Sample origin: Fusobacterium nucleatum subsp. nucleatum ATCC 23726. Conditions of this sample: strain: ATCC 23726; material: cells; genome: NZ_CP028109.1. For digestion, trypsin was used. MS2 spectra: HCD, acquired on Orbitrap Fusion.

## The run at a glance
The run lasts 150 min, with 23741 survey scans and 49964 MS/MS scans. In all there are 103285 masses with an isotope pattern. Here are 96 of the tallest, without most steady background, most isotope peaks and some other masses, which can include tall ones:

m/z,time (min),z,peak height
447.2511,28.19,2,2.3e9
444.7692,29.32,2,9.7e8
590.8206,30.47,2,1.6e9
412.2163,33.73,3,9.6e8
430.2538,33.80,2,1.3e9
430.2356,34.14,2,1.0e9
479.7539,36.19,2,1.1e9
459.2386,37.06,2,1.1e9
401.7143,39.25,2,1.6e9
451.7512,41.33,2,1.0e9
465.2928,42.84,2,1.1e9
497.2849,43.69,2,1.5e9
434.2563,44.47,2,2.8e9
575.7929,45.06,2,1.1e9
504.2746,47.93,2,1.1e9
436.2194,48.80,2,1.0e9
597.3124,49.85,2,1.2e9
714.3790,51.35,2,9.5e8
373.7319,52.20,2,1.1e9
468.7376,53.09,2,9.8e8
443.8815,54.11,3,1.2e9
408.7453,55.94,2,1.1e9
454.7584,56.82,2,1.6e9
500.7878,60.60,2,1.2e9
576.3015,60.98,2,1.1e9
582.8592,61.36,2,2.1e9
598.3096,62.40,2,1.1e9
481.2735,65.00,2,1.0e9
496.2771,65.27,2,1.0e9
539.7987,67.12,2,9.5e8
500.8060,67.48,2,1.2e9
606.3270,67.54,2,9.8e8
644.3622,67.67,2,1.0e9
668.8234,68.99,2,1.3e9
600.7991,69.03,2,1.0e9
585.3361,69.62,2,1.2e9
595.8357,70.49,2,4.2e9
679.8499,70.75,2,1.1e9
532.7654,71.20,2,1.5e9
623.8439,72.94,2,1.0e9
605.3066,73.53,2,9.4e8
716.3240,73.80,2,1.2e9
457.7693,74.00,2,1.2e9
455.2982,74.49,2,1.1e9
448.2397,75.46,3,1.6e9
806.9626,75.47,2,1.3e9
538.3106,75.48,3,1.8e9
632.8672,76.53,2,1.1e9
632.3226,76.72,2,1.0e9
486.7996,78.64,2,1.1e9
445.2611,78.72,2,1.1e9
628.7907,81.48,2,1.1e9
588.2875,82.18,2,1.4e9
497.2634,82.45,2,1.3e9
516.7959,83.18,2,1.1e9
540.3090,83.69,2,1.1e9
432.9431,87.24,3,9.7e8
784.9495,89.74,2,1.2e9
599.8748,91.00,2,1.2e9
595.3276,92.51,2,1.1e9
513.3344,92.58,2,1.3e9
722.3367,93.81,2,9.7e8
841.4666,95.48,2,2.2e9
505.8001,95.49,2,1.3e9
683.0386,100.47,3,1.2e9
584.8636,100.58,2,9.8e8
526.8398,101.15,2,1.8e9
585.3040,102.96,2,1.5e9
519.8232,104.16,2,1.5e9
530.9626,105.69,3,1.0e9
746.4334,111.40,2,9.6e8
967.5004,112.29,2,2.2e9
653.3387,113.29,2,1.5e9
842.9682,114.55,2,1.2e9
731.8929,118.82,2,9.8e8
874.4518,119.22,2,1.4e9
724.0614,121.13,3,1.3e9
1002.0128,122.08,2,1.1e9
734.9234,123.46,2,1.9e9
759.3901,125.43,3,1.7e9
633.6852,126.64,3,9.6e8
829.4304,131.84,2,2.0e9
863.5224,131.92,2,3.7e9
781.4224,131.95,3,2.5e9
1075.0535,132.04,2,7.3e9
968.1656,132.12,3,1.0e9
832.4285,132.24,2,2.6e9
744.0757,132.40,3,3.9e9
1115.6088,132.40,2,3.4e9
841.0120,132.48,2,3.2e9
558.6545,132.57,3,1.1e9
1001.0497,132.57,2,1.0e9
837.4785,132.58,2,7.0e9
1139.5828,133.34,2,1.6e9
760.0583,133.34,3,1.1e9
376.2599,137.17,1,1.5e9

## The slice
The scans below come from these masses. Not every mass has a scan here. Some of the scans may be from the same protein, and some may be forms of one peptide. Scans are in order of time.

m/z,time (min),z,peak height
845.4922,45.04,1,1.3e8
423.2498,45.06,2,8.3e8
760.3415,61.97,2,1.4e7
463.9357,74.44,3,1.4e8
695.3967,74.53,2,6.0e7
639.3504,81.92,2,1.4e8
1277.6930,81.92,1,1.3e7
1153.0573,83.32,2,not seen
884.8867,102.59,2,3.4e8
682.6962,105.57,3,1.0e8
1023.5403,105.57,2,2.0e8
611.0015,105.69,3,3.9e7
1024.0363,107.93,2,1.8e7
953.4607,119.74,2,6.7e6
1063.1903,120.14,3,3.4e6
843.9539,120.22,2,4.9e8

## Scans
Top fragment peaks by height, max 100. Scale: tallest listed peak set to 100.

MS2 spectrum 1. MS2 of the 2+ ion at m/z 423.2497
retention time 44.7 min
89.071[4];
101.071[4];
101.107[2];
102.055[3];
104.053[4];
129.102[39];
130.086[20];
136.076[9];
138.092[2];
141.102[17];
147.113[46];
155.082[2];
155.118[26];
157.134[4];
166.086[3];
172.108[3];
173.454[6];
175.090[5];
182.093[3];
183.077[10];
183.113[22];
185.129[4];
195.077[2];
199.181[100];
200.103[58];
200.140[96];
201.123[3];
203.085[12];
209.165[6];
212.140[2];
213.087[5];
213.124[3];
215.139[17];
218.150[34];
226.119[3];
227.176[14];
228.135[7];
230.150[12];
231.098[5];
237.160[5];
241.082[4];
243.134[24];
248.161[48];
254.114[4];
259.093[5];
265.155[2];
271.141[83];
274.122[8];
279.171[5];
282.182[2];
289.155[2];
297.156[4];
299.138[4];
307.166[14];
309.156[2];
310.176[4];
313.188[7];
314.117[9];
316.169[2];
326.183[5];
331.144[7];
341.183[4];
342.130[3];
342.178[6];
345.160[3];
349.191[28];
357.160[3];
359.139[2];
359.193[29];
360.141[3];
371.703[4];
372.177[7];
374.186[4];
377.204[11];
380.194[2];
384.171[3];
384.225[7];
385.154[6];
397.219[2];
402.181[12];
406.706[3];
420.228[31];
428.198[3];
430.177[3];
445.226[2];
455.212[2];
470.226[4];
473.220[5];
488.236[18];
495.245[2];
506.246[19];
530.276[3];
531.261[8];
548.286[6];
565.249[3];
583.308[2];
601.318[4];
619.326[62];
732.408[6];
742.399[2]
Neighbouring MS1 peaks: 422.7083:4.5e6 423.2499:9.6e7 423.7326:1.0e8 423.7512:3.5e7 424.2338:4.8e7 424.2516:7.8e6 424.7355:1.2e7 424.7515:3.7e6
Peak identities: imm(Q) = 101.071 | imm(K) = 101.107 | imm(M) = 104.053 | y1-H2O = 129.102 | y1-NH3 = 130.086 | y1 = 147.113 | a2 = 199.181 | y2-H2O = 200.140 | y2-NH3 = 201.123 | b2-H2O = 209.165 | y2 = 218.150 | b2 = 227.176 | internal-AQA = 271.141 | internal-AMA = 274.122 | internal-IAQ = 313.188 | internal-QAM = 331.144 | y3 = 349.191 | internal-IAQA = 384.225 | internal-AQAM = 402.181 | y4 = 420.228 | y5-NH3 = 531.261 | y5 = 548.286 | y6 = 619.326 | y7 = 732.408
Putative IDs:
1. LIAQAMAK	very strong
Source protein: Chaperonin GroEL (groEL, Q8R5X7)

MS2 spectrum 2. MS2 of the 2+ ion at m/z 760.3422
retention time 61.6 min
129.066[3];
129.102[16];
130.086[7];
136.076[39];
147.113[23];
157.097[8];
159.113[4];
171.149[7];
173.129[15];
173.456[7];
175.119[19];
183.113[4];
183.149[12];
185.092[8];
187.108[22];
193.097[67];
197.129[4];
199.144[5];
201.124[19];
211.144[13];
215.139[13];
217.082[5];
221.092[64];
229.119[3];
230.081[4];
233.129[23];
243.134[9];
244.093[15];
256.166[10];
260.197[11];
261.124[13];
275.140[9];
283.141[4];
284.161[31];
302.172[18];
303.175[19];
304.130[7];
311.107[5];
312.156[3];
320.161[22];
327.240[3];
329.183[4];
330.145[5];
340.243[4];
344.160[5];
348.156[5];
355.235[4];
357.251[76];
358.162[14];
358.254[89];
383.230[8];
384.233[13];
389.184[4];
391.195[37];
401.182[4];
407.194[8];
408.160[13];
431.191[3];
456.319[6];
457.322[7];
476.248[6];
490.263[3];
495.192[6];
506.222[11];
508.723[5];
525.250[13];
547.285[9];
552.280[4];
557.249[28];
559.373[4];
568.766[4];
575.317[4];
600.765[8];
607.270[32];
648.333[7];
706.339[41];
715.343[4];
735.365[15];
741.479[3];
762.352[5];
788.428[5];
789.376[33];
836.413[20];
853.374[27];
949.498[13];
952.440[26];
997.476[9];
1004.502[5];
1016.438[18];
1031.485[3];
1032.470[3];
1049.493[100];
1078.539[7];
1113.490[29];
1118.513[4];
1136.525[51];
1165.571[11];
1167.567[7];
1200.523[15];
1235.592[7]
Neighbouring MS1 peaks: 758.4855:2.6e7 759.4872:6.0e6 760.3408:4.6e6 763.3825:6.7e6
Peak identities: imm(Y) = 136.076 | y1 = 175.119 | a2 = 193.097 | b2 = 221.092 | internal-VSP = 284.161 | b3 = 320.161 | internal-SPY-H2O = 330.145 | internal-SPY = 348.156 | b4-H2O = 389.184 | y3 = 391.195 | b4 = 407.194 | internal-PYM[+15.9949] = 408.160 | internal-SPYM[+15.9949] = 495.192 | y4 = 506.222 | y8(2+) = 508.723 | y9-CH4SO(2+) = 525.250 | y9(2+) = 557.249 | y10-CH4SO(2+) = 568.766 | y10(2+) = 600.765 | y5 = 607.270 | y6 = 706.339 | y7-CH4SO = 789.376 | y7 = 853.374 | y8-CH4SO = 952.440 | y8 = 1016.438 | y9-CH4SO = 1049.493 | y9 = 1113.490 | y10-CH4SO = 1136.525 | y10 = 1200.523 | y11-CH4SO = 1235.592
Putative IDs:
1. GYVSPYM[+15.9949]VTDSER	very strong
Source protein: Chaperonin GroEL (groEL, Q8R5X7)
Likely interfering peptide: IEDYPNAYNQYK (2+), giving y1 = 147.113 | b2 = 243.134 | b3 = 358.162 | y4 = 552.280 | y5 = 715.343 | y8 = 997.476

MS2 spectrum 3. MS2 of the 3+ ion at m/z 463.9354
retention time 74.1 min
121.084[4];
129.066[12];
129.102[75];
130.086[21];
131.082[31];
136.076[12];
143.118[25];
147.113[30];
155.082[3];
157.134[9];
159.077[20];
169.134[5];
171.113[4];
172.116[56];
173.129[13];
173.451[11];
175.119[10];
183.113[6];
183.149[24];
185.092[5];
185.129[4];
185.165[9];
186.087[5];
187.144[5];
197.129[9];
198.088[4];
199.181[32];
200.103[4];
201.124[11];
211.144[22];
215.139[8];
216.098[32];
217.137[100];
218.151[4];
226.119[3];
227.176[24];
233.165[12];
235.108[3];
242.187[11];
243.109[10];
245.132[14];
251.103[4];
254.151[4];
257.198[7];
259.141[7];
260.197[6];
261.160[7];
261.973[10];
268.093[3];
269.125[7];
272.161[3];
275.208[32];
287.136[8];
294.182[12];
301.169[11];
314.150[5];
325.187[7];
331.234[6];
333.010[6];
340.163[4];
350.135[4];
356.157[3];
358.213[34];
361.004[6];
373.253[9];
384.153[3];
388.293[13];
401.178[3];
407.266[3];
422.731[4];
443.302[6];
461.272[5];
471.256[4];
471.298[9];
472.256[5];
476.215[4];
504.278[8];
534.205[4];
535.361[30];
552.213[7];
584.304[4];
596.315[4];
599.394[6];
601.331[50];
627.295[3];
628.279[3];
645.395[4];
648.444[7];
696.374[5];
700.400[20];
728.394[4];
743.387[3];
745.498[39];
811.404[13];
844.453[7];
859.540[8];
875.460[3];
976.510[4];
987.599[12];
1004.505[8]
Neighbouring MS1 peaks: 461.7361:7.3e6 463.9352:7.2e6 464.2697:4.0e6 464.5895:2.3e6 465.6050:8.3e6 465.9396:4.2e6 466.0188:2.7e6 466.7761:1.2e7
Peak identities: y1-H2O = 129.102 | y1-NH3 = 130.086 | y1 = 147.113 | internal-SAG-H2O = 198.088 | internal-AGA = 200.103 | internal-SAG = 216.098 | a2 = 217.137 | internal-GAN = 243.109 | b2 = 245.132 | internal-LSA-H2O = 254.151 | y2-H2O = 257.198 | internal-LSA = 272.161 | y2 = 275.208 | internal-SAGA = 287.136 | internal-NPI = 325.187 | internal-GANP = 340.163 | internal-PIF = 358.213 | y6(2+) = 373.253 | y3 = 388.293 | internal-PIFL = 471.298 | internal-NPIF = 472.256 | y4 = 535.361 | internal-PIFLK = 599.394 | b7-H2O = 627.295 | b7-NH3 = 628.279 | y5 = 648.444 | y6 = 745.498 | y7 = 859.540 | y9 = 987.599
Putative IDs:
1. MLSAGANPIFLKK	very strong
Source protein: Chaperonin GroEL (groEL, Q8R5X7)

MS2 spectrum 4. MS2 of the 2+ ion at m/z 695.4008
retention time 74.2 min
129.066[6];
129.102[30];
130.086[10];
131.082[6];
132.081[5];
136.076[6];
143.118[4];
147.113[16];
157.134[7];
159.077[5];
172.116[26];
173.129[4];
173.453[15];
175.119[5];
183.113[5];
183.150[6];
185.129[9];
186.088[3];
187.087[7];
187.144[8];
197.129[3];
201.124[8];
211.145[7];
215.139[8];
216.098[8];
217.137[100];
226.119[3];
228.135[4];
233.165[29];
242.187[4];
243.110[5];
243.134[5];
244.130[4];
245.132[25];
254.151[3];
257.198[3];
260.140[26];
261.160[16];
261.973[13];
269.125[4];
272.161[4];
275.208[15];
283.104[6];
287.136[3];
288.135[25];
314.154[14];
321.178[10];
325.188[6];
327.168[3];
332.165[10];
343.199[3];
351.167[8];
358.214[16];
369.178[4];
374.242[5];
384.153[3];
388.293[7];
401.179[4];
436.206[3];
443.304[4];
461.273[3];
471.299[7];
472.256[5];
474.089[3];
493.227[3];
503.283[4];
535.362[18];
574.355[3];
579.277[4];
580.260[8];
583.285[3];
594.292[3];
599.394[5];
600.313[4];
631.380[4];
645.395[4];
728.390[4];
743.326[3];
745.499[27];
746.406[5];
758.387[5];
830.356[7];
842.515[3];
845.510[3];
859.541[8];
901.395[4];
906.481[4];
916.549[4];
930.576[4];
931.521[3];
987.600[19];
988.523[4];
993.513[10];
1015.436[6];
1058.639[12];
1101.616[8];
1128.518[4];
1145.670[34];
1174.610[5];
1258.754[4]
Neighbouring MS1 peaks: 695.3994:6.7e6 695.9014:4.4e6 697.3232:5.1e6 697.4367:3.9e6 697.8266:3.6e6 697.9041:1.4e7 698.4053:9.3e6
Same neutral mass as scan 3, in a different charge state and at about the same time. The peaks in common include scan 3's b2, y1, y2, y3, y4, y6, y7 and y9.
Peak identities: y1-H2O = 129.102 | y1-NH3 = 130.086 | y1 = 147.113 | internal-SAG = 216.098 | a2 = 217.137 | internal-GAN = 243.110 | b2 = 245.132 | internal-LSA-H2O = 254.151 | y2-H2O = 257.198 | internal-LSA = 272.161 | y2 = 275.208 | internal-SAGA = 287.136 | b3-H2O = 314.154 | internal-NPI = 325.188 | b3 = 332.165 | internal-PIF = 358.214 | internal-IFL = 374.242 | y3 = 388.293 | internal-PIFL = 471.299 | internal-NPIF = 472.256 | y4 = 535.362 | internal-PIFLK = 599.394 | y6 = 745.499 | y7-NH3 = 842.515 | y7 = 859.541 | y8 = 930.576 | y9 = 987.600 | y10 = 1058.639 | y11 = 1145.670 | y12 = 1258.754
Putative IDs:
1. MLSAGANPIFLKK	very strong
Source protein: Chaperonin GroEL (groEL, Q8R5X7)

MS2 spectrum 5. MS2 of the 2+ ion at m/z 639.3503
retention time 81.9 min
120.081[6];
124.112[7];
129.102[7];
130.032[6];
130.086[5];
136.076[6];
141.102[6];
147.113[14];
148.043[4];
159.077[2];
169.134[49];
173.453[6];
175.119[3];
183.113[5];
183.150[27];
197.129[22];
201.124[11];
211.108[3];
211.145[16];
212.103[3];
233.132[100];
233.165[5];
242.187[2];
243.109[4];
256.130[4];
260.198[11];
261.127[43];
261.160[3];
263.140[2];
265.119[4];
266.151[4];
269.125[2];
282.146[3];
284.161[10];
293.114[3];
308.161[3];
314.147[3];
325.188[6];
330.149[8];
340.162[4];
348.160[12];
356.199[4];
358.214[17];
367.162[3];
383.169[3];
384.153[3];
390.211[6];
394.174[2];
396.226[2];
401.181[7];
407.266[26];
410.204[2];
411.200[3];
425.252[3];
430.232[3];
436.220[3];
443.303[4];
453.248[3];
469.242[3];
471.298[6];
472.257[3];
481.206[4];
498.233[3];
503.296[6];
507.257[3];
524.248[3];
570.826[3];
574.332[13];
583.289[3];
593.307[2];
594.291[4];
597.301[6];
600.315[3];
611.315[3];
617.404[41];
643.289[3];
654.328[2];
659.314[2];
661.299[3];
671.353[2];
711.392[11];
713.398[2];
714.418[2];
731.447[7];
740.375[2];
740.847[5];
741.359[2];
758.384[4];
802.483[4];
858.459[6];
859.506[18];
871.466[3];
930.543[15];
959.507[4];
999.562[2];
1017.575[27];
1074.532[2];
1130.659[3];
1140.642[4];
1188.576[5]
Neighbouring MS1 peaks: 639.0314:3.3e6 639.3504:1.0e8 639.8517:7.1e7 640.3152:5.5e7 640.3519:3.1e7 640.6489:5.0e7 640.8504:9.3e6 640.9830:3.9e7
Peak identities: imm(F) = 120.081 | y1-H2O = 129.102 | y1-NH3 = 130.086 | y1 = 147.113 | internal-SA = 159.077 | internal-LS-H2O = 183.113 | internal-PI-CO = 183.150 | b2-CH4SO = 197.129 | internal-LS = 201.124 | internal-PI = 211.145 | internal-NP = 212.103 | a2 = 233.132 | internal-IF-CO = 233.165 | y2-H2O = 242.187 | internal-GAN = 243.109 | y2 = 260.198 | b2 = 261.127 | internal-IF = 261.160 | b3-CH4SO = 284.161 | internal-AGAN = 314.147 | internal-NPI = 325.188 | b3-H2O = 330.149 | internal-GANP = 340.162 | b3 = 348.160 | internal-PIF = 358.214 | internal-ANPI = 396.226 | y3 = 407.266 | internal-PIFL = 471.298 | internal-NPIF = 472.257 | b7-CH4SO = 597.301 | y5 = 617.404 | b7-H2O = 643.289 | b7 = 661.299 | y6-NH3 = 714.418 | y6 = 731.447 | y7 = 802.483 | y8 = 859.506 | y9 = 930.543 | y10-H2O = 999.562 | y10 = 1017.575 | y11 = 1130.659
Putative IDs:
1. M[+15.9949]LSAGANPIFLK	very strong
Source protein: Chaperonin GroEL (groEL, Q8R5X7)

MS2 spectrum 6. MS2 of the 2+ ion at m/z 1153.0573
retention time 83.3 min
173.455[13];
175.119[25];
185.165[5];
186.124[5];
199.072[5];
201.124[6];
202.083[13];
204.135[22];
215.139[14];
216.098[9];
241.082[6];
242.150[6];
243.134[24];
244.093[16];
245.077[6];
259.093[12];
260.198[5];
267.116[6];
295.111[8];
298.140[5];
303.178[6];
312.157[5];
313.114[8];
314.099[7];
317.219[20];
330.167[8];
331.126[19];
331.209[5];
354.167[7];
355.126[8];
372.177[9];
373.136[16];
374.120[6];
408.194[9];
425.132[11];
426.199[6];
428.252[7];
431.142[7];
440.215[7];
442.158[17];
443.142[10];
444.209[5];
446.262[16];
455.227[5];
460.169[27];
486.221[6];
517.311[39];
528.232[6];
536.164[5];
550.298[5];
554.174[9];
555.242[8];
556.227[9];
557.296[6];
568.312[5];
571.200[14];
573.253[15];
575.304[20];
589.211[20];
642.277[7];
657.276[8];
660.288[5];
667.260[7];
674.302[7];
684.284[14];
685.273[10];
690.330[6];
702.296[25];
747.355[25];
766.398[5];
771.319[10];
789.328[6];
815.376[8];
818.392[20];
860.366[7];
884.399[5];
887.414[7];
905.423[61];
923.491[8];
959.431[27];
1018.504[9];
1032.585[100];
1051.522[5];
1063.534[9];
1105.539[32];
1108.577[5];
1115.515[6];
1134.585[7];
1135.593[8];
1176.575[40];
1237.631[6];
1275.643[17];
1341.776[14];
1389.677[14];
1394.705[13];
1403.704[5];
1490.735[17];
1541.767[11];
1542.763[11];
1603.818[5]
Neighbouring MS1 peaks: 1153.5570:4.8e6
Peak identities: y2-H2O = 186.124 | y2 = 204.135 | a2 = 215.139 | internal-SAG = 216.098 | b2 = 243.134 | internal-AGD = 244.093 | b3-H2O = 312.157 | internal-ESN-H2O = 313.114 | y3 = 317.219 | b3 = 330.167 | internal-ESN = 331.126 | internal-EEI-H2O = 354.167 | internal-NEE-H2O = 355.126 | internal-EEI = 372.177 | internal-NEE = 373.136 | internal-DEE = 374.120 | b4-H2O = 426.199 | y4-H2O = 428.252 | internal-GDEE = 431.142 | b4 = 444.209 | y4 = 446.262 | internal-ESNE = 460.169 | internal-NEEI = 486.221 | b5-H2O = 555.242 | b5-NH3 = 556.227 | y5-H2O = 557.296 | b5 = 573.253 | y5 = 575.304 | a6 = 674.302 | b6-H2O = 684.284 | b6-NH3 = 685.273 | y6 = 690.330 | b6 = 702.296 | y7 = 747.355 | b7 = 815.376 | y8 = 818.392 | b8-H2O = 884.399 | y9-H2O = 887.414 | y9 = 905.423 | y10 = 1018.504 | y11 = 1105.539 | y12 = 1176.575 | y13 = 1275.643 | y14 = 1403.704 | y15 = 1490.735 | y16 = 1603.818
Putative IDs:
1. IESNEEISQVASISAGDEEIGK	very strong
Source protein: Chaperonin GroEL (groEL, Q8R5X7)

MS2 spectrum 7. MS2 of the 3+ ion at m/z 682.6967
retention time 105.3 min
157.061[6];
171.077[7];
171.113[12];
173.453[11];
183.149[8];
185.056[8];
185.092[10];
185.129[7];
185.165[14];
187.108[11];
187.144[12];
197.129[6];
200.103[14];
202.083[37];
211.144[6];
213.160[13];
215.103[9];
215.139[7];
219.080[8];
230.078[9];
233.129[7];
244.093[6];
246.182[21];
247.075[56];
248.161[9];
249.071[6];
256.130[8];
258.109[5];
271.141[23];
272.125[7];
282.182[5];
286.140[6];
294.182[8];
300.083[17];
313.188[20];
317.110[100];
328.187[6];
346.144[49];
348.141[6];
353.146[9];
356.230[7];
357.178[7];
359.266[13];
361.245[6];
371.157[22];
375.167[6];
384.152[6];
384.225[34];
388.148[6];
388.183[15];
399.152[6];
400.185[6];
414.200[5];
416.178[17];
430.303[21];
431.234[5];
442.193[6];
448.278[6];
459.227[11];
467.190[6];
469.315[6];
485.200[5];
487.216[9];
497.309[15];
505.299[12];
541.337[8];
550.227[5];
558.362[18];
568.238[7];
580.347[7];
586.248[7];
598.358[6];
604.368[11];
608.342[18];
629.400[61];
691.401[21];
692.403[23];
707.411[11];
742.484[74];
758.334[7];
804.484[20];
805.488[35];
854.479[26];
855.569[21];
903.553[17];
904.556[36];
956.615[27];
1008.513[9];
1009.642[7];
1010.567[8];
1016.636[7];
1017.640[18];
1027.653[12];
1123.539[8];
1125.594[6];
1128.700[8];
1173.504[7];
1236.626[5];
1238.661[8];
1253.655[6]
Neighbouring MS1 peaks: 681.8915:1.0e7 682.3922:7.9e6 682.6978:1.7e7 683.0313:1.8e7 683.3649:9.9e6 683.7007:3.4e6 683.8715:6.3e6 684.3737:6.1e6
Peak identities: b2-NH3 = 185.056 | b2 = 202.083 | internal-GDG = 230.078 | internal-AGD = 244.093 | y2 = 246.182 | internal-AQA = 271.141 | internal-DVA = 286.140 | b3-NH3 = 300.083 | internal-LAQ = 313.188 | b3 = 317.110 | y3 = 359.266 | internal-LAQA = 384.225 | a4 = 388.183 | b4-NH3 = 399.152 | internal-NDVA = 400.185 | b4 = 416.178 | y4 = 430.303 | b5 = 487.216 | y5-NH3 = 541.337 | y5 = 558.362 | y6 = 629.400 | y7 = 742.484 | y8 = 855.569 | y9 = 956.615 | y10-H2O = 1009.642 | y10 = 1027.653 | y11 = 1128.700 | b13-H2O = 1173.504
Putative IDs:
1. SNDVAGDGTTTATILAQAIVK	very strong
Source protein: Chaperonin GroEL (groEL, Q8R5X7)

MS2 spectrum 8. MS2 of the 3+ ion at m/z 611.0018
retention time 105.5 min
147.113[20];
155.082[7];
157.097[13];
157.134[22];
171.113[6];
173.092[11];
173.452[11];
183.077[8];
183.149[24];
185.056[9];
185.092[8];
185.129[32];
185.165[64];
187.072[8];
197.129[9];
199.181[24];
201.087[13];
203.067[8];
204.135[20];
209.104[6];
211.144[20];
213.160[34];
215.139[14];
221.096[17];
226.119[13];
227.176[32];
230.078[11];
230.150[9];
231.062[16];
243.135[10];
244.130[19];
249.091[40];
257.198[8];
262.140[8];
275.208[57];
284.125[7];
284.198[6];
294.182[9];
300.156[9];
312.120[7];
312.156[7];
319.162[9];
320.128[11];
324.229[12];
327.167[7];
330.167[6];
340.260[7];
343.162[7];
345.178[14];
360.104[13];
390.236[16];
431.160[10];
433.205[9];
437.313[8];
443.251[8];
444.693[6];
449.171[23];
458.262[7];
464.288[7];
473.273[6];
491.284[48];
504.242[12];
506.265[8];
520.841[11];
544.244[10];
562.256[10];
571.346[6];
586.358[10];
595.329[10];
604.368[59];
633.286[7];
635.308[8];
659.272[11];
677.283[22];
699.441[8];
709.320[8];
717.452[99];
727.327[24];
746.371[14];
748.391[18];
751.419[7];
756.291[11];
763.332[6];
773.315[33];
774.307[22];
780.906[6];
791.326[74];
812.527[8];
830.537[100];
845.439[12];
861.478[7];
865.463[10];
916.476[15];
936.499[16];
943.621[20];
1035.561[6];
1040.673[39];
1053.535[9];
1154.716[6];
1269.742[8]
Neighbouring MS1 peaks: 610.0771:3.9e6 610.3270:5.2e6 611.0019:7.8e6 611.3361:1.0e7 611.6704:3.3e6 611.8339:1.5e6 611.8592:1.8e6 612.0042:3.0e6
Peak identities: y1 = 147.113 | internal-TA-H2O = 155.082 | internal-TA = 173.092 | internal-AE-H2O = 183.077 | internal-PL-CO = 183.149 | b2-CH4SO = 185.092 | internal-LT-H2O = 197.129 | internal-LI-CO = 199.181 | internal-AE = 201.087 | internal-PL = 211.144 | internal-LT = 215.139 | a2 = 221.096 | internal-LI = 227.176 | internal-DN = 230.078 | internal-EL = 243.135 | internal-DK = 244.130 | b2 = 249.091 | y2-H2O = 257.198 | y2 = 275.208 | internal-LTD-H2O = 312.156 | b3 = 320.128 | internal-PLI = 324.229 | internal-TDK-H2O = 327.167 | internal-LTD = 330.167 | internal-LIL = 340.260 | internal-LDN = 343.162 | internal-TDK = 345.178 | y3 = 390.236 | b4-H2O = 431.160 | internal-PLIL = 437.313 | internal-LLTD = 443.251 | b4 = 449.171 | internal-LTDK = 458.262 | y4-H2O = 473.273 | y4 = 491.284 | y9(2+) = 520.841 | b5-H2O = 544.244 | b5 = 562.256 | y5-H2O = 586.358 | y5 = 604.368 | b6-H2O = 659.272 | b6 = 677.283 | y6-H2O = 699.441 | y6 = 717.452 | b7-CH4SO = 727.327 | a7 = 763.332 | b7-H2O = 773.315 | b7 = 791.326 | y7-H2O = 812.527 | y7 = 830.537 | y8 = 943.621 | y9 = 1040.673 | y10 = 1154.716 | y11 = 1269.742
Putative IDs:
1. M[+15.9949]TAELDNPLILLTDKK	very strong
Source protein: Chaperonin GroEL (groEL, Q8R5X7)
Likely interfering peptide: IVIADATKPM[+15.9949]DVLHAVLEANDGK (4+), giving y2 = 204.135 | b2 = 213.160 | y3 = 319.162 | y4 = 433.205 | y5 = 504.242 | y6 = 633.286 | y7 = 746.371 | y8 = 845.439 | y9 = 916.476 | y10 = 1053.535

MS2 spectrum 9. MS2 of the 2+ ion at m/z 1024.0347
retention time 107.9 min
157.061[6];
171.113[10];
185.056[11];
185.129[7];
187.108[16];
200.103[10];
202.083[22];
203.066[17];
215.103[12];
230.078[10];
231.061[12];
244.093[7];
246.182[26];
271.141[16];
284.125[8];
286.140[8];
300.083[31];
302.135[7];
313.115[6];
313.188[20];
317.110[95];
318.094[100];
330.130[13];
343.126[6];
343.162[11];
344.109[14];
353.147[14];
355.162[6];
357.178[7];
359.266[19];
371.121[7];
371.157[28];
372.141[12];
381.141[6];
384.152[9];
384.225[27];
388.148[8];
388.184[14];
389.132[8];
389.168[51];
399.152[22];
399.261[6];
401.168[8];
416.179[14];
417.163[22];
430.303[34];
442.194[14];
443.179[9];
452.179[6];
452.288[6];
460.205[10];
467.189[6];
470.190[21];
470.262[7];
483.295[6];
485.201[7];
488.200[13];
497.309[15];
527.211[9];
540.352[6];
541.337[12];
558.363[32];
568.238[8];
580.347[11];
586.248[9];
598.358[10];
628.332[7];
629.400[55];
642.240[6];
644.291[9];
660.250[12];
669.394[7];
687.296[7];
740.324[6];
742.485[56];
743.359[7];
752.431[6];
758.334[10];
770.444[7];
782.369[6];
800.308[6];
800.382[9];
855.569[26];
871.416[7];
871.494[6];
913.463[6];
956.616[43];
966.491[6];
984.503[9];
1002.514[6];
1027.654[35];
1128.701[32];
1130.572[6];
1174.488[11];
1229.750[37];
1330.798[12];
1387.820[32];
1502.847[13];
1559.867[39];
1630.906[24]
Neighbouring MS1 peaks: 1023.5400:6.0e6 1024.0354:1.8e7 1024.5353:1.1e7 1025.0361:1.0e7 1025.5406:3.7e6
Relative to scan 7, the neutral mass is about 0.99 Da heavier. The peaks in common include scan 7's y4, y5, y6, y7, y8, y9, y10 and y11. Shifted by that mass: that scan's b2 to 203.066, b3 to 318.094, b4 to 417.163, b5 to 488.200.
Peak identities: internal-VA = 171.113 | b2-H2O = 185.056 | internal-LA = 185.129 | internal-DV-CO = 187.108 | internal-AQ = 200.103 | b2 = 203.066 | internal-DV = 215.103 | internal-GDG = 230.078 | internal-N[+0.9840]D = 231.061 | internal-AGD = 244.093 | y2 = 246.182 | internal-AQA = 271.141 | internal-DVA = 286.140 | b3-H2O = 300.083 | internal-LAQ = 313.188 | b3 = 318.094 | internal-N[+0.9840]DV = 330.130 | internal-DVAG = 343.162 | y3 = 359.266 | internal-LAQA = 384.225 | a4 = 389.168 | b4-H2O = 399.152 | internal-ATIL = 399.261 | internal-N[+0.9840]DVA = 401.168 | b4 = 417.163 | y4 = 430.303 | a5 = 460.205 | b5-H2O = 470.190 | b5 = 488.200 | b6-H2O = 527.211 | y5-NH3 = 541.337 | y5 = 558.363 | y6 = 629.400 | b7-H2O = 642.240 | b7 = 660.250 | y7 = 742.485 | b9-H2O = 800.308 | y8 = 855.569 | y9 = 956.616 | y10 = 1027.654 | y11 = 1128.701 | b13-H2O = 1174.488 | y12 = 1229.750 | y13 = 1330.798 | y14 = 1387.820 | y15 = 1502.847 | y16 = 1559.867 | y17 = 1630.906
Putative IDs:
1. SN[+0.9840]DVAGDGTTTATILAQAIVK	strong
Source protein: Chaperonin GroEL (groEL, Q8R5X7)

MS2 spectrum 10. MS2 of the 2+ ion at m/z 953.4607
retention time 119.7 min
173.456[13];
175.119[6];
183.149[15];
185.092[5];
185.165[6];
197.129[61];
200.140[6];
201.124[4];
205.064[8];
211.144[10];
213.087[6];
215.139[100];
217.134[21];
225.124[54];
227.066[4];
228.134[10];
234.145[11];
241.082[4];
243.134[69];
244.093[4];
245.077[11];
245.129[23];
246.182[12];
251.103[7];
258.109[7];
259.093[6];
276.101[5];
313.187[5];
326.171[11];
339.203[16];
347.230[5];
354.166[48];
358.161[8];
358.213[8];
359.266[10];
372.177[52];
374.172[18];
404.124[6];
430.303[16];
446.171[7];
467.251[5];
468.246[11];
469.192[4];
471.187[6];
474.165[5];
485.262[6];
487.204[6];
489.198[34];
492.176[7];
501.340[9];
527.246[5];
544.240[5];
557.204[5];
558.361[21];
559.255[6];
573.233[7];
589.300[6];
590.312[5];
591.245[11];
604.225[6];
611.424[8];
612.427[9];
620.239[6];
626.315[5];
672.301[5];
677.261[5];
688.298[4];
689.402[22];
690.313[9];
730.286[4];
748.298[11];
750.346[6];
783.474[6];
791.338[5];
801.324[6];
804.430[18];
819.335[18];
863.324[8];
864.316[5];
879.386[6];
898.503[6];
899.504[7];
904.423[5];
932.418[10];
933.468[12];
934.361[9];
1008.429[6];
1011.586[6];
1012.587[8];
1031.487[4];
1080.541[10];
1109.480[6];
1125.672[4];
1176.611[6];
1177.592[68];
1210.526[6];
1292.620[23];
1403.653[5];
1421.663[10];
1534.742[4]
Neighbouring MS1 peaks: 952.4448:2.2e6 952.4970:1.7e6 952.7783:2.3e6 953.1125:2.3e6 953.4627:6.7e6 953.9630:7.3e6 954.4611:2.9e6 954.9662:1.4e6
Peak identities: internal-DP-CO = 185.092 | internal-DP = 213.087 | a2 = 215.139 | internal-PF-CO = 217.134 | b2-H2O = 225.124 | internal-ED-H2O = 227.066 | b2 = 243.134 | internal-ED = 245.077 | internal-PF = 245.129 | y2 = 246.182 | internal-GAAL = 313.187 | b3-H2O = 354.166 | internal-LED = 358.161 | y3 = 359.266 | b3 = 372.177 | internal-PFE = 374.172 | y4 = 430.303 | b4-H2O = 467.251 | b4 = 485.262 | internal-ELED = 487.204 | internal-EDPF = 489.198 | y5 = 501.340 | y6 = 558.361 | y11(2+) = 589.300 | internal-PFEN[+0.9840]M = 620.239 | internal-PFEN[+0.9840]MG = 677.261 | y7 = 689.402 | y8 = 804.430 | y9 = 933.468 | y10 = 1080.541 | y11 = 1177.592 | y12 = 1292.620 | y13-H2O = 1403.653 | y13 = 1421.663 | y14 = 1534.742
Putative IDs:
1. EIELEDPFEN[+0.9840]MGAALVK	very strong
Source protein: Chaperonin GroEL (groEL, Q8R5X7)

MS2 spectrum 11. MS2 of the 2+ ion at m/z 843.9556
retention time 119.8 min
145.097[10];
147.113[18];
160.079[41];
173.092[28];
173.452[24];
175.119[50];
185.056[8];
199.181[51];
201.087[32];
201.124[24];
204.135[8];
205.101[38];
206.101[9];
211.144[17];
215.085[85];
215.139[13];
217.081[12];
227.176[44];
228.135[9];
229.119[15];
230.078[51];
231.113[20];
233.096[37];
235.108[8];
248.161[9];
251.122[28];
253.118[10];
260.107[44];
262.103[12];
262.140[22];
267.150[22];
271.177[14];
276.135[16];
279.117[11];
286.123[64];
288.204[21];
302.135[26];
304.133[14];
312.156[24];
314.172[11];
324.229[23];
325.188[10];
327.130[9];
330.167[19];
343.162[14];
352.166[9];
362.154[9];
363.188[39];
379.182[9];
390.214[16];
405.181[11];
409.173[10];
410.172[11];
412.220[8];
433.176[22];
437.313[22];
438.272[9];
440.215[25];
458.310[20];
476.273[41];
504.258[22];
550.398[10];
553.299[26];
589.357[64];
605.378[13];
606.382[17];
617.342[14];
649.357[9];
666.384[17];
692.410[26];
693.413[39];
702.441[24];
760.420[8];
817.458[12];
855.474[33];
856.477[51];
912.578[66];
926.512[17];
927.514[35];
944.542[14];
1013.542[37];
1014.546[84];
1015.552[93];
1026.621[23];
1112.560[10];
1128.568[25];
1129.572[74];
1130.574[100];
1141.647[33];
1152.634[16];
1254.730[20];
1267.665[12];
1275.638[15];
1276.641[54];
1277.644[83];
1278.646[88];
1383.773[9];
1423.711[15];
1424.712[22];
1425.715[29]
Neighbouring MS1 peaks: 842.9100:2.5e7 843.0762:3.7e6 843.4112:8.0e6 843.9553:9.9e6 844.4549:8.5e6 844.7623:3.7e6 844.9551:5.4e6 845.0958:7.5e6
Peak identities: y1 = 147.113 | a2 = 205.101 | b2-H2O = 215.085 | b2 = 233.096 | y2 = 262.140 | a3 = 276.135 | b3-H2O = 286.123 | internal-TAE = 302.135 | b3 = 304.133 | internal-LTD-H2O = 312.156 | internal-AEL = 314.172 | internal-PLI = 324.229 | internal-NPL = 325.188 | internal-DNP = 327.130 | internal-LTD = 330.167 | internal-LDN = 343.162 | y3 = 363.188 | a4 = 405.181 | b4 = 433.176 | internal-PLIL = 437.313 | internal-NPLI = 438.272 | internal-LDNP = 440.215 | y4 = 476.273 | internal-PLILL = 550.398 | y5 = 589.357 | y6 = 702.441 | y8 = 912.578 | y9 = 1026.621 | y10 = 1141.647 | y11 = 1254.730 | y12 = 1383.773
Putative IDs:
1. MTAELDNPLILLTDK	very strong
Source protein: Chaperonin GroEL (groEL, Q8R5X7)

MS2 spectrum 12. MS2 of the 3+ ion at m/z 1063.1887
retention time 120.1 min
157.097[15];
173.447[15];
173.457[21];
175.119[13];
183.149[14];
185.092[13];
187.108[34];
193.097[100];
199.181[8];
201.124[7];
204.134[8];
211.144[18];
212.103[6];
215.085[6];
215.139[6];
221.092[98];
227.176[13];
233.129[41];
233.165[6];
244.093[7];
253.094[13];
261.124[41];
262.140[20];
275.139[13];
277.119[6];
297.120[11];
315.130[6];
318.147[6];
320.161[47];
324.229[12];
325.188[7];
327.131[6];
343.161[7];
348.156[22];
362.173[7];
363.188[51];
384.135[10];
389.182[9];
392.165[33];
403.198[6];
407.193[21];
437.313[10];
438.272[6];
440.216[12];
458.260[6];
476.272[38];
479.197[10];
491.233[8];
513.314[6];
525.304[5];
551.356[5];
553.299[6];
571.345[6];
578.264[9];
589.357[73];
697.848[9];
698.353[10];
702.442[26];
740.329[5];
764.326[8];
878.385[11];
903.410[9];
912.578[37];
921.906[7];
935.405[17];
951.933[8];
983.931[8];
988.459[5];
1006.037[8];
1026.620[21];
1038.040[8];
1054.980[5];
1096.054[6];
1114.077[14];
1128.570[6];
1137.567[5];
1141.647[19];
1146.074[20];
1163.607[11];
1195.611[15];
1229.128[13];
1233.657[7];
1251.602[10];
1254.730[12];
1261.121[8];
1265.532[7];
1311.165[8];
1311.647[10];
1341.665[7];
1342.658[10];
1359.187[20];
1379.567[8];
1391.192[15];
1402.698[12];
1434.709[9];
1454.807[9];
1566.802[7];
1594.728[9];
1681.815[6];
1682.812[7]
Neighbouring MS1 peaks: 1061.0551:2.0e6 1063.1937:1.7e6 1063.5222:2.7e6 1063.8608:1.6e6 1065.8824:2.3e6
Relative to scan 2, this peptide measures about 1667.87 Da heavier. The peaks in common include that scan's b2, b3 and b4. Moved by the same mass, divided by the ion's charge: that scan's y8(2+) to 1342.658 (y23(2+) here), y9(2+) to 1391.192 (y24(2+) here), y10(2+) to 1434.709 (y25(2+) here).
Peak identities: internal-SP-CO = 157.097 | internal-PL-CO = 183.149 | internal-SP = 185.092 | internal-VS = 187.108 | a2 = 193.097 | internal-LI-CO = 199.181 | internal-VT = 201.124 | internal-PL = 211.144 | internal-NP = 212.103 | internal-LT = 215.139 | b2 = 221.092 | internal-LI = 227.176 | internal-PY-CO = 233.129 | internal-PY = 261.124 | y2 = 262.140 | b3 = 320.161 | internal-PLI = 324.229 | internal-NPL = 325.188 | internal-DNP = 327.131 | internal-LDN = 343.161 | internal-SPY = 348.156 | y3 = 363.188 | b4-H2O = 389.182 | internal-PYM = 392.165 | b4 = 407.193 | internal-PLIL = 437.313 | internal-NPLI = 438.272 | internal-LDNP = 440.216 | y4-H2O = 458.260 | y4 = 476.272 | internal-SPYM = 479.197 | internal-PYMV = 491.233 | y5-H2O = 571.345 | y5 = 589.357 | y6 = 702.442 | y8 = 912.578 | y18-CH4SO(2+) = 1006.037 | y9 = 1026.620 | y18(2+) = 1038.040 | y20-CH4SO(2+) = 1114.077 | y20-NH3(2+) = 1137.567 | y10 = 1141.647 | y20(2+) = 1146.074 | y21-CH4SO(2+) = 1163.607 | y21(2+) = 1195.611 | y22-CH4SO(2+) = 1229.128 | y11 = 1254.730 | y22(2+) = 1261.121 | y23(2+) = 1342.658 | y24-CH4SO(2+) = 1359.187 | y24(2+) = 1391.192 | y25-CH4SO(2+) = 1402.698 | y25(2+) = 1434.709 | y13 = 1454.807
Putative IDs:
1. GYVSPYMVTDSERM[+15.9949]TAELDNPLILLTDK	very strong
Source protein: Chaperonin GroEL (groEL, Q8R5X7)

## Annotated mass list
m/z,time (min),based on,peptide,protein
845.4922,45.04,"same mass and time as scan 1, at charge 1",LIAQAMAK,groEL
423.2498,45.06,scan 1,LIAQAMAK,groEL
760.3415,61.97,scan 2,GYVSPYM[+15.9949]VTDSER,groEL
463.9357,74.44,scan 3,MLSAGANPIFLKK,groEL
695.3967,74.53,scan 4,MLSAGANPIFLKK,groEL
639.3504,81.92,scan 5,M[+15.9949]LSAGANPIFLK,groEL
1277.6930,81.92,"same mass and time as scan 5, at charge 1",M[+15.9949]LSAGANPIFLK,groEL
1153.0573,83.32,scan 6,IESNEEISQVASISAGDEEIGK,groEL
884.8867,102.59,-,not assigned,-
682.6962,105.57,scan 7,SNDVAGDGTTTATILAQAIVK,groEL
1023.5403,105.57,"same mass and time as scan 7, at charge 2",SNDVAGDGTTTATILAQAIVK,groEL
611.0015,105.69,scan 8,M[+15.9949]TAELDNPLILLTDKK,groEL
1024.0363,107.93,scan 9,SN[+0.9840]DVAGDGTTTATILAQAIVK,groEL
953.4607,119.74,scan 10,EIELEDPFEN[+0.9840]MGAALVK,groEL
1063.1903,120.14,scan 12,GYVSPYMVTDSERM[+15.9949]TAELDNPLILLTDK,groEL
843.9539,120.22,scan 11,MTAELDNPLILLTDK,groEL

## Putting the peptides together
- Scans 1, 2, 3, 4, 5, 6, 7, 8, 9, 10, 11 and 12: 10 peptides of Chaperonin GroEL (groEL, Q8R5X7). These scans cover residues 58-74, 80-100, 105-117, 137-166 and 196-224 of its 539 residues.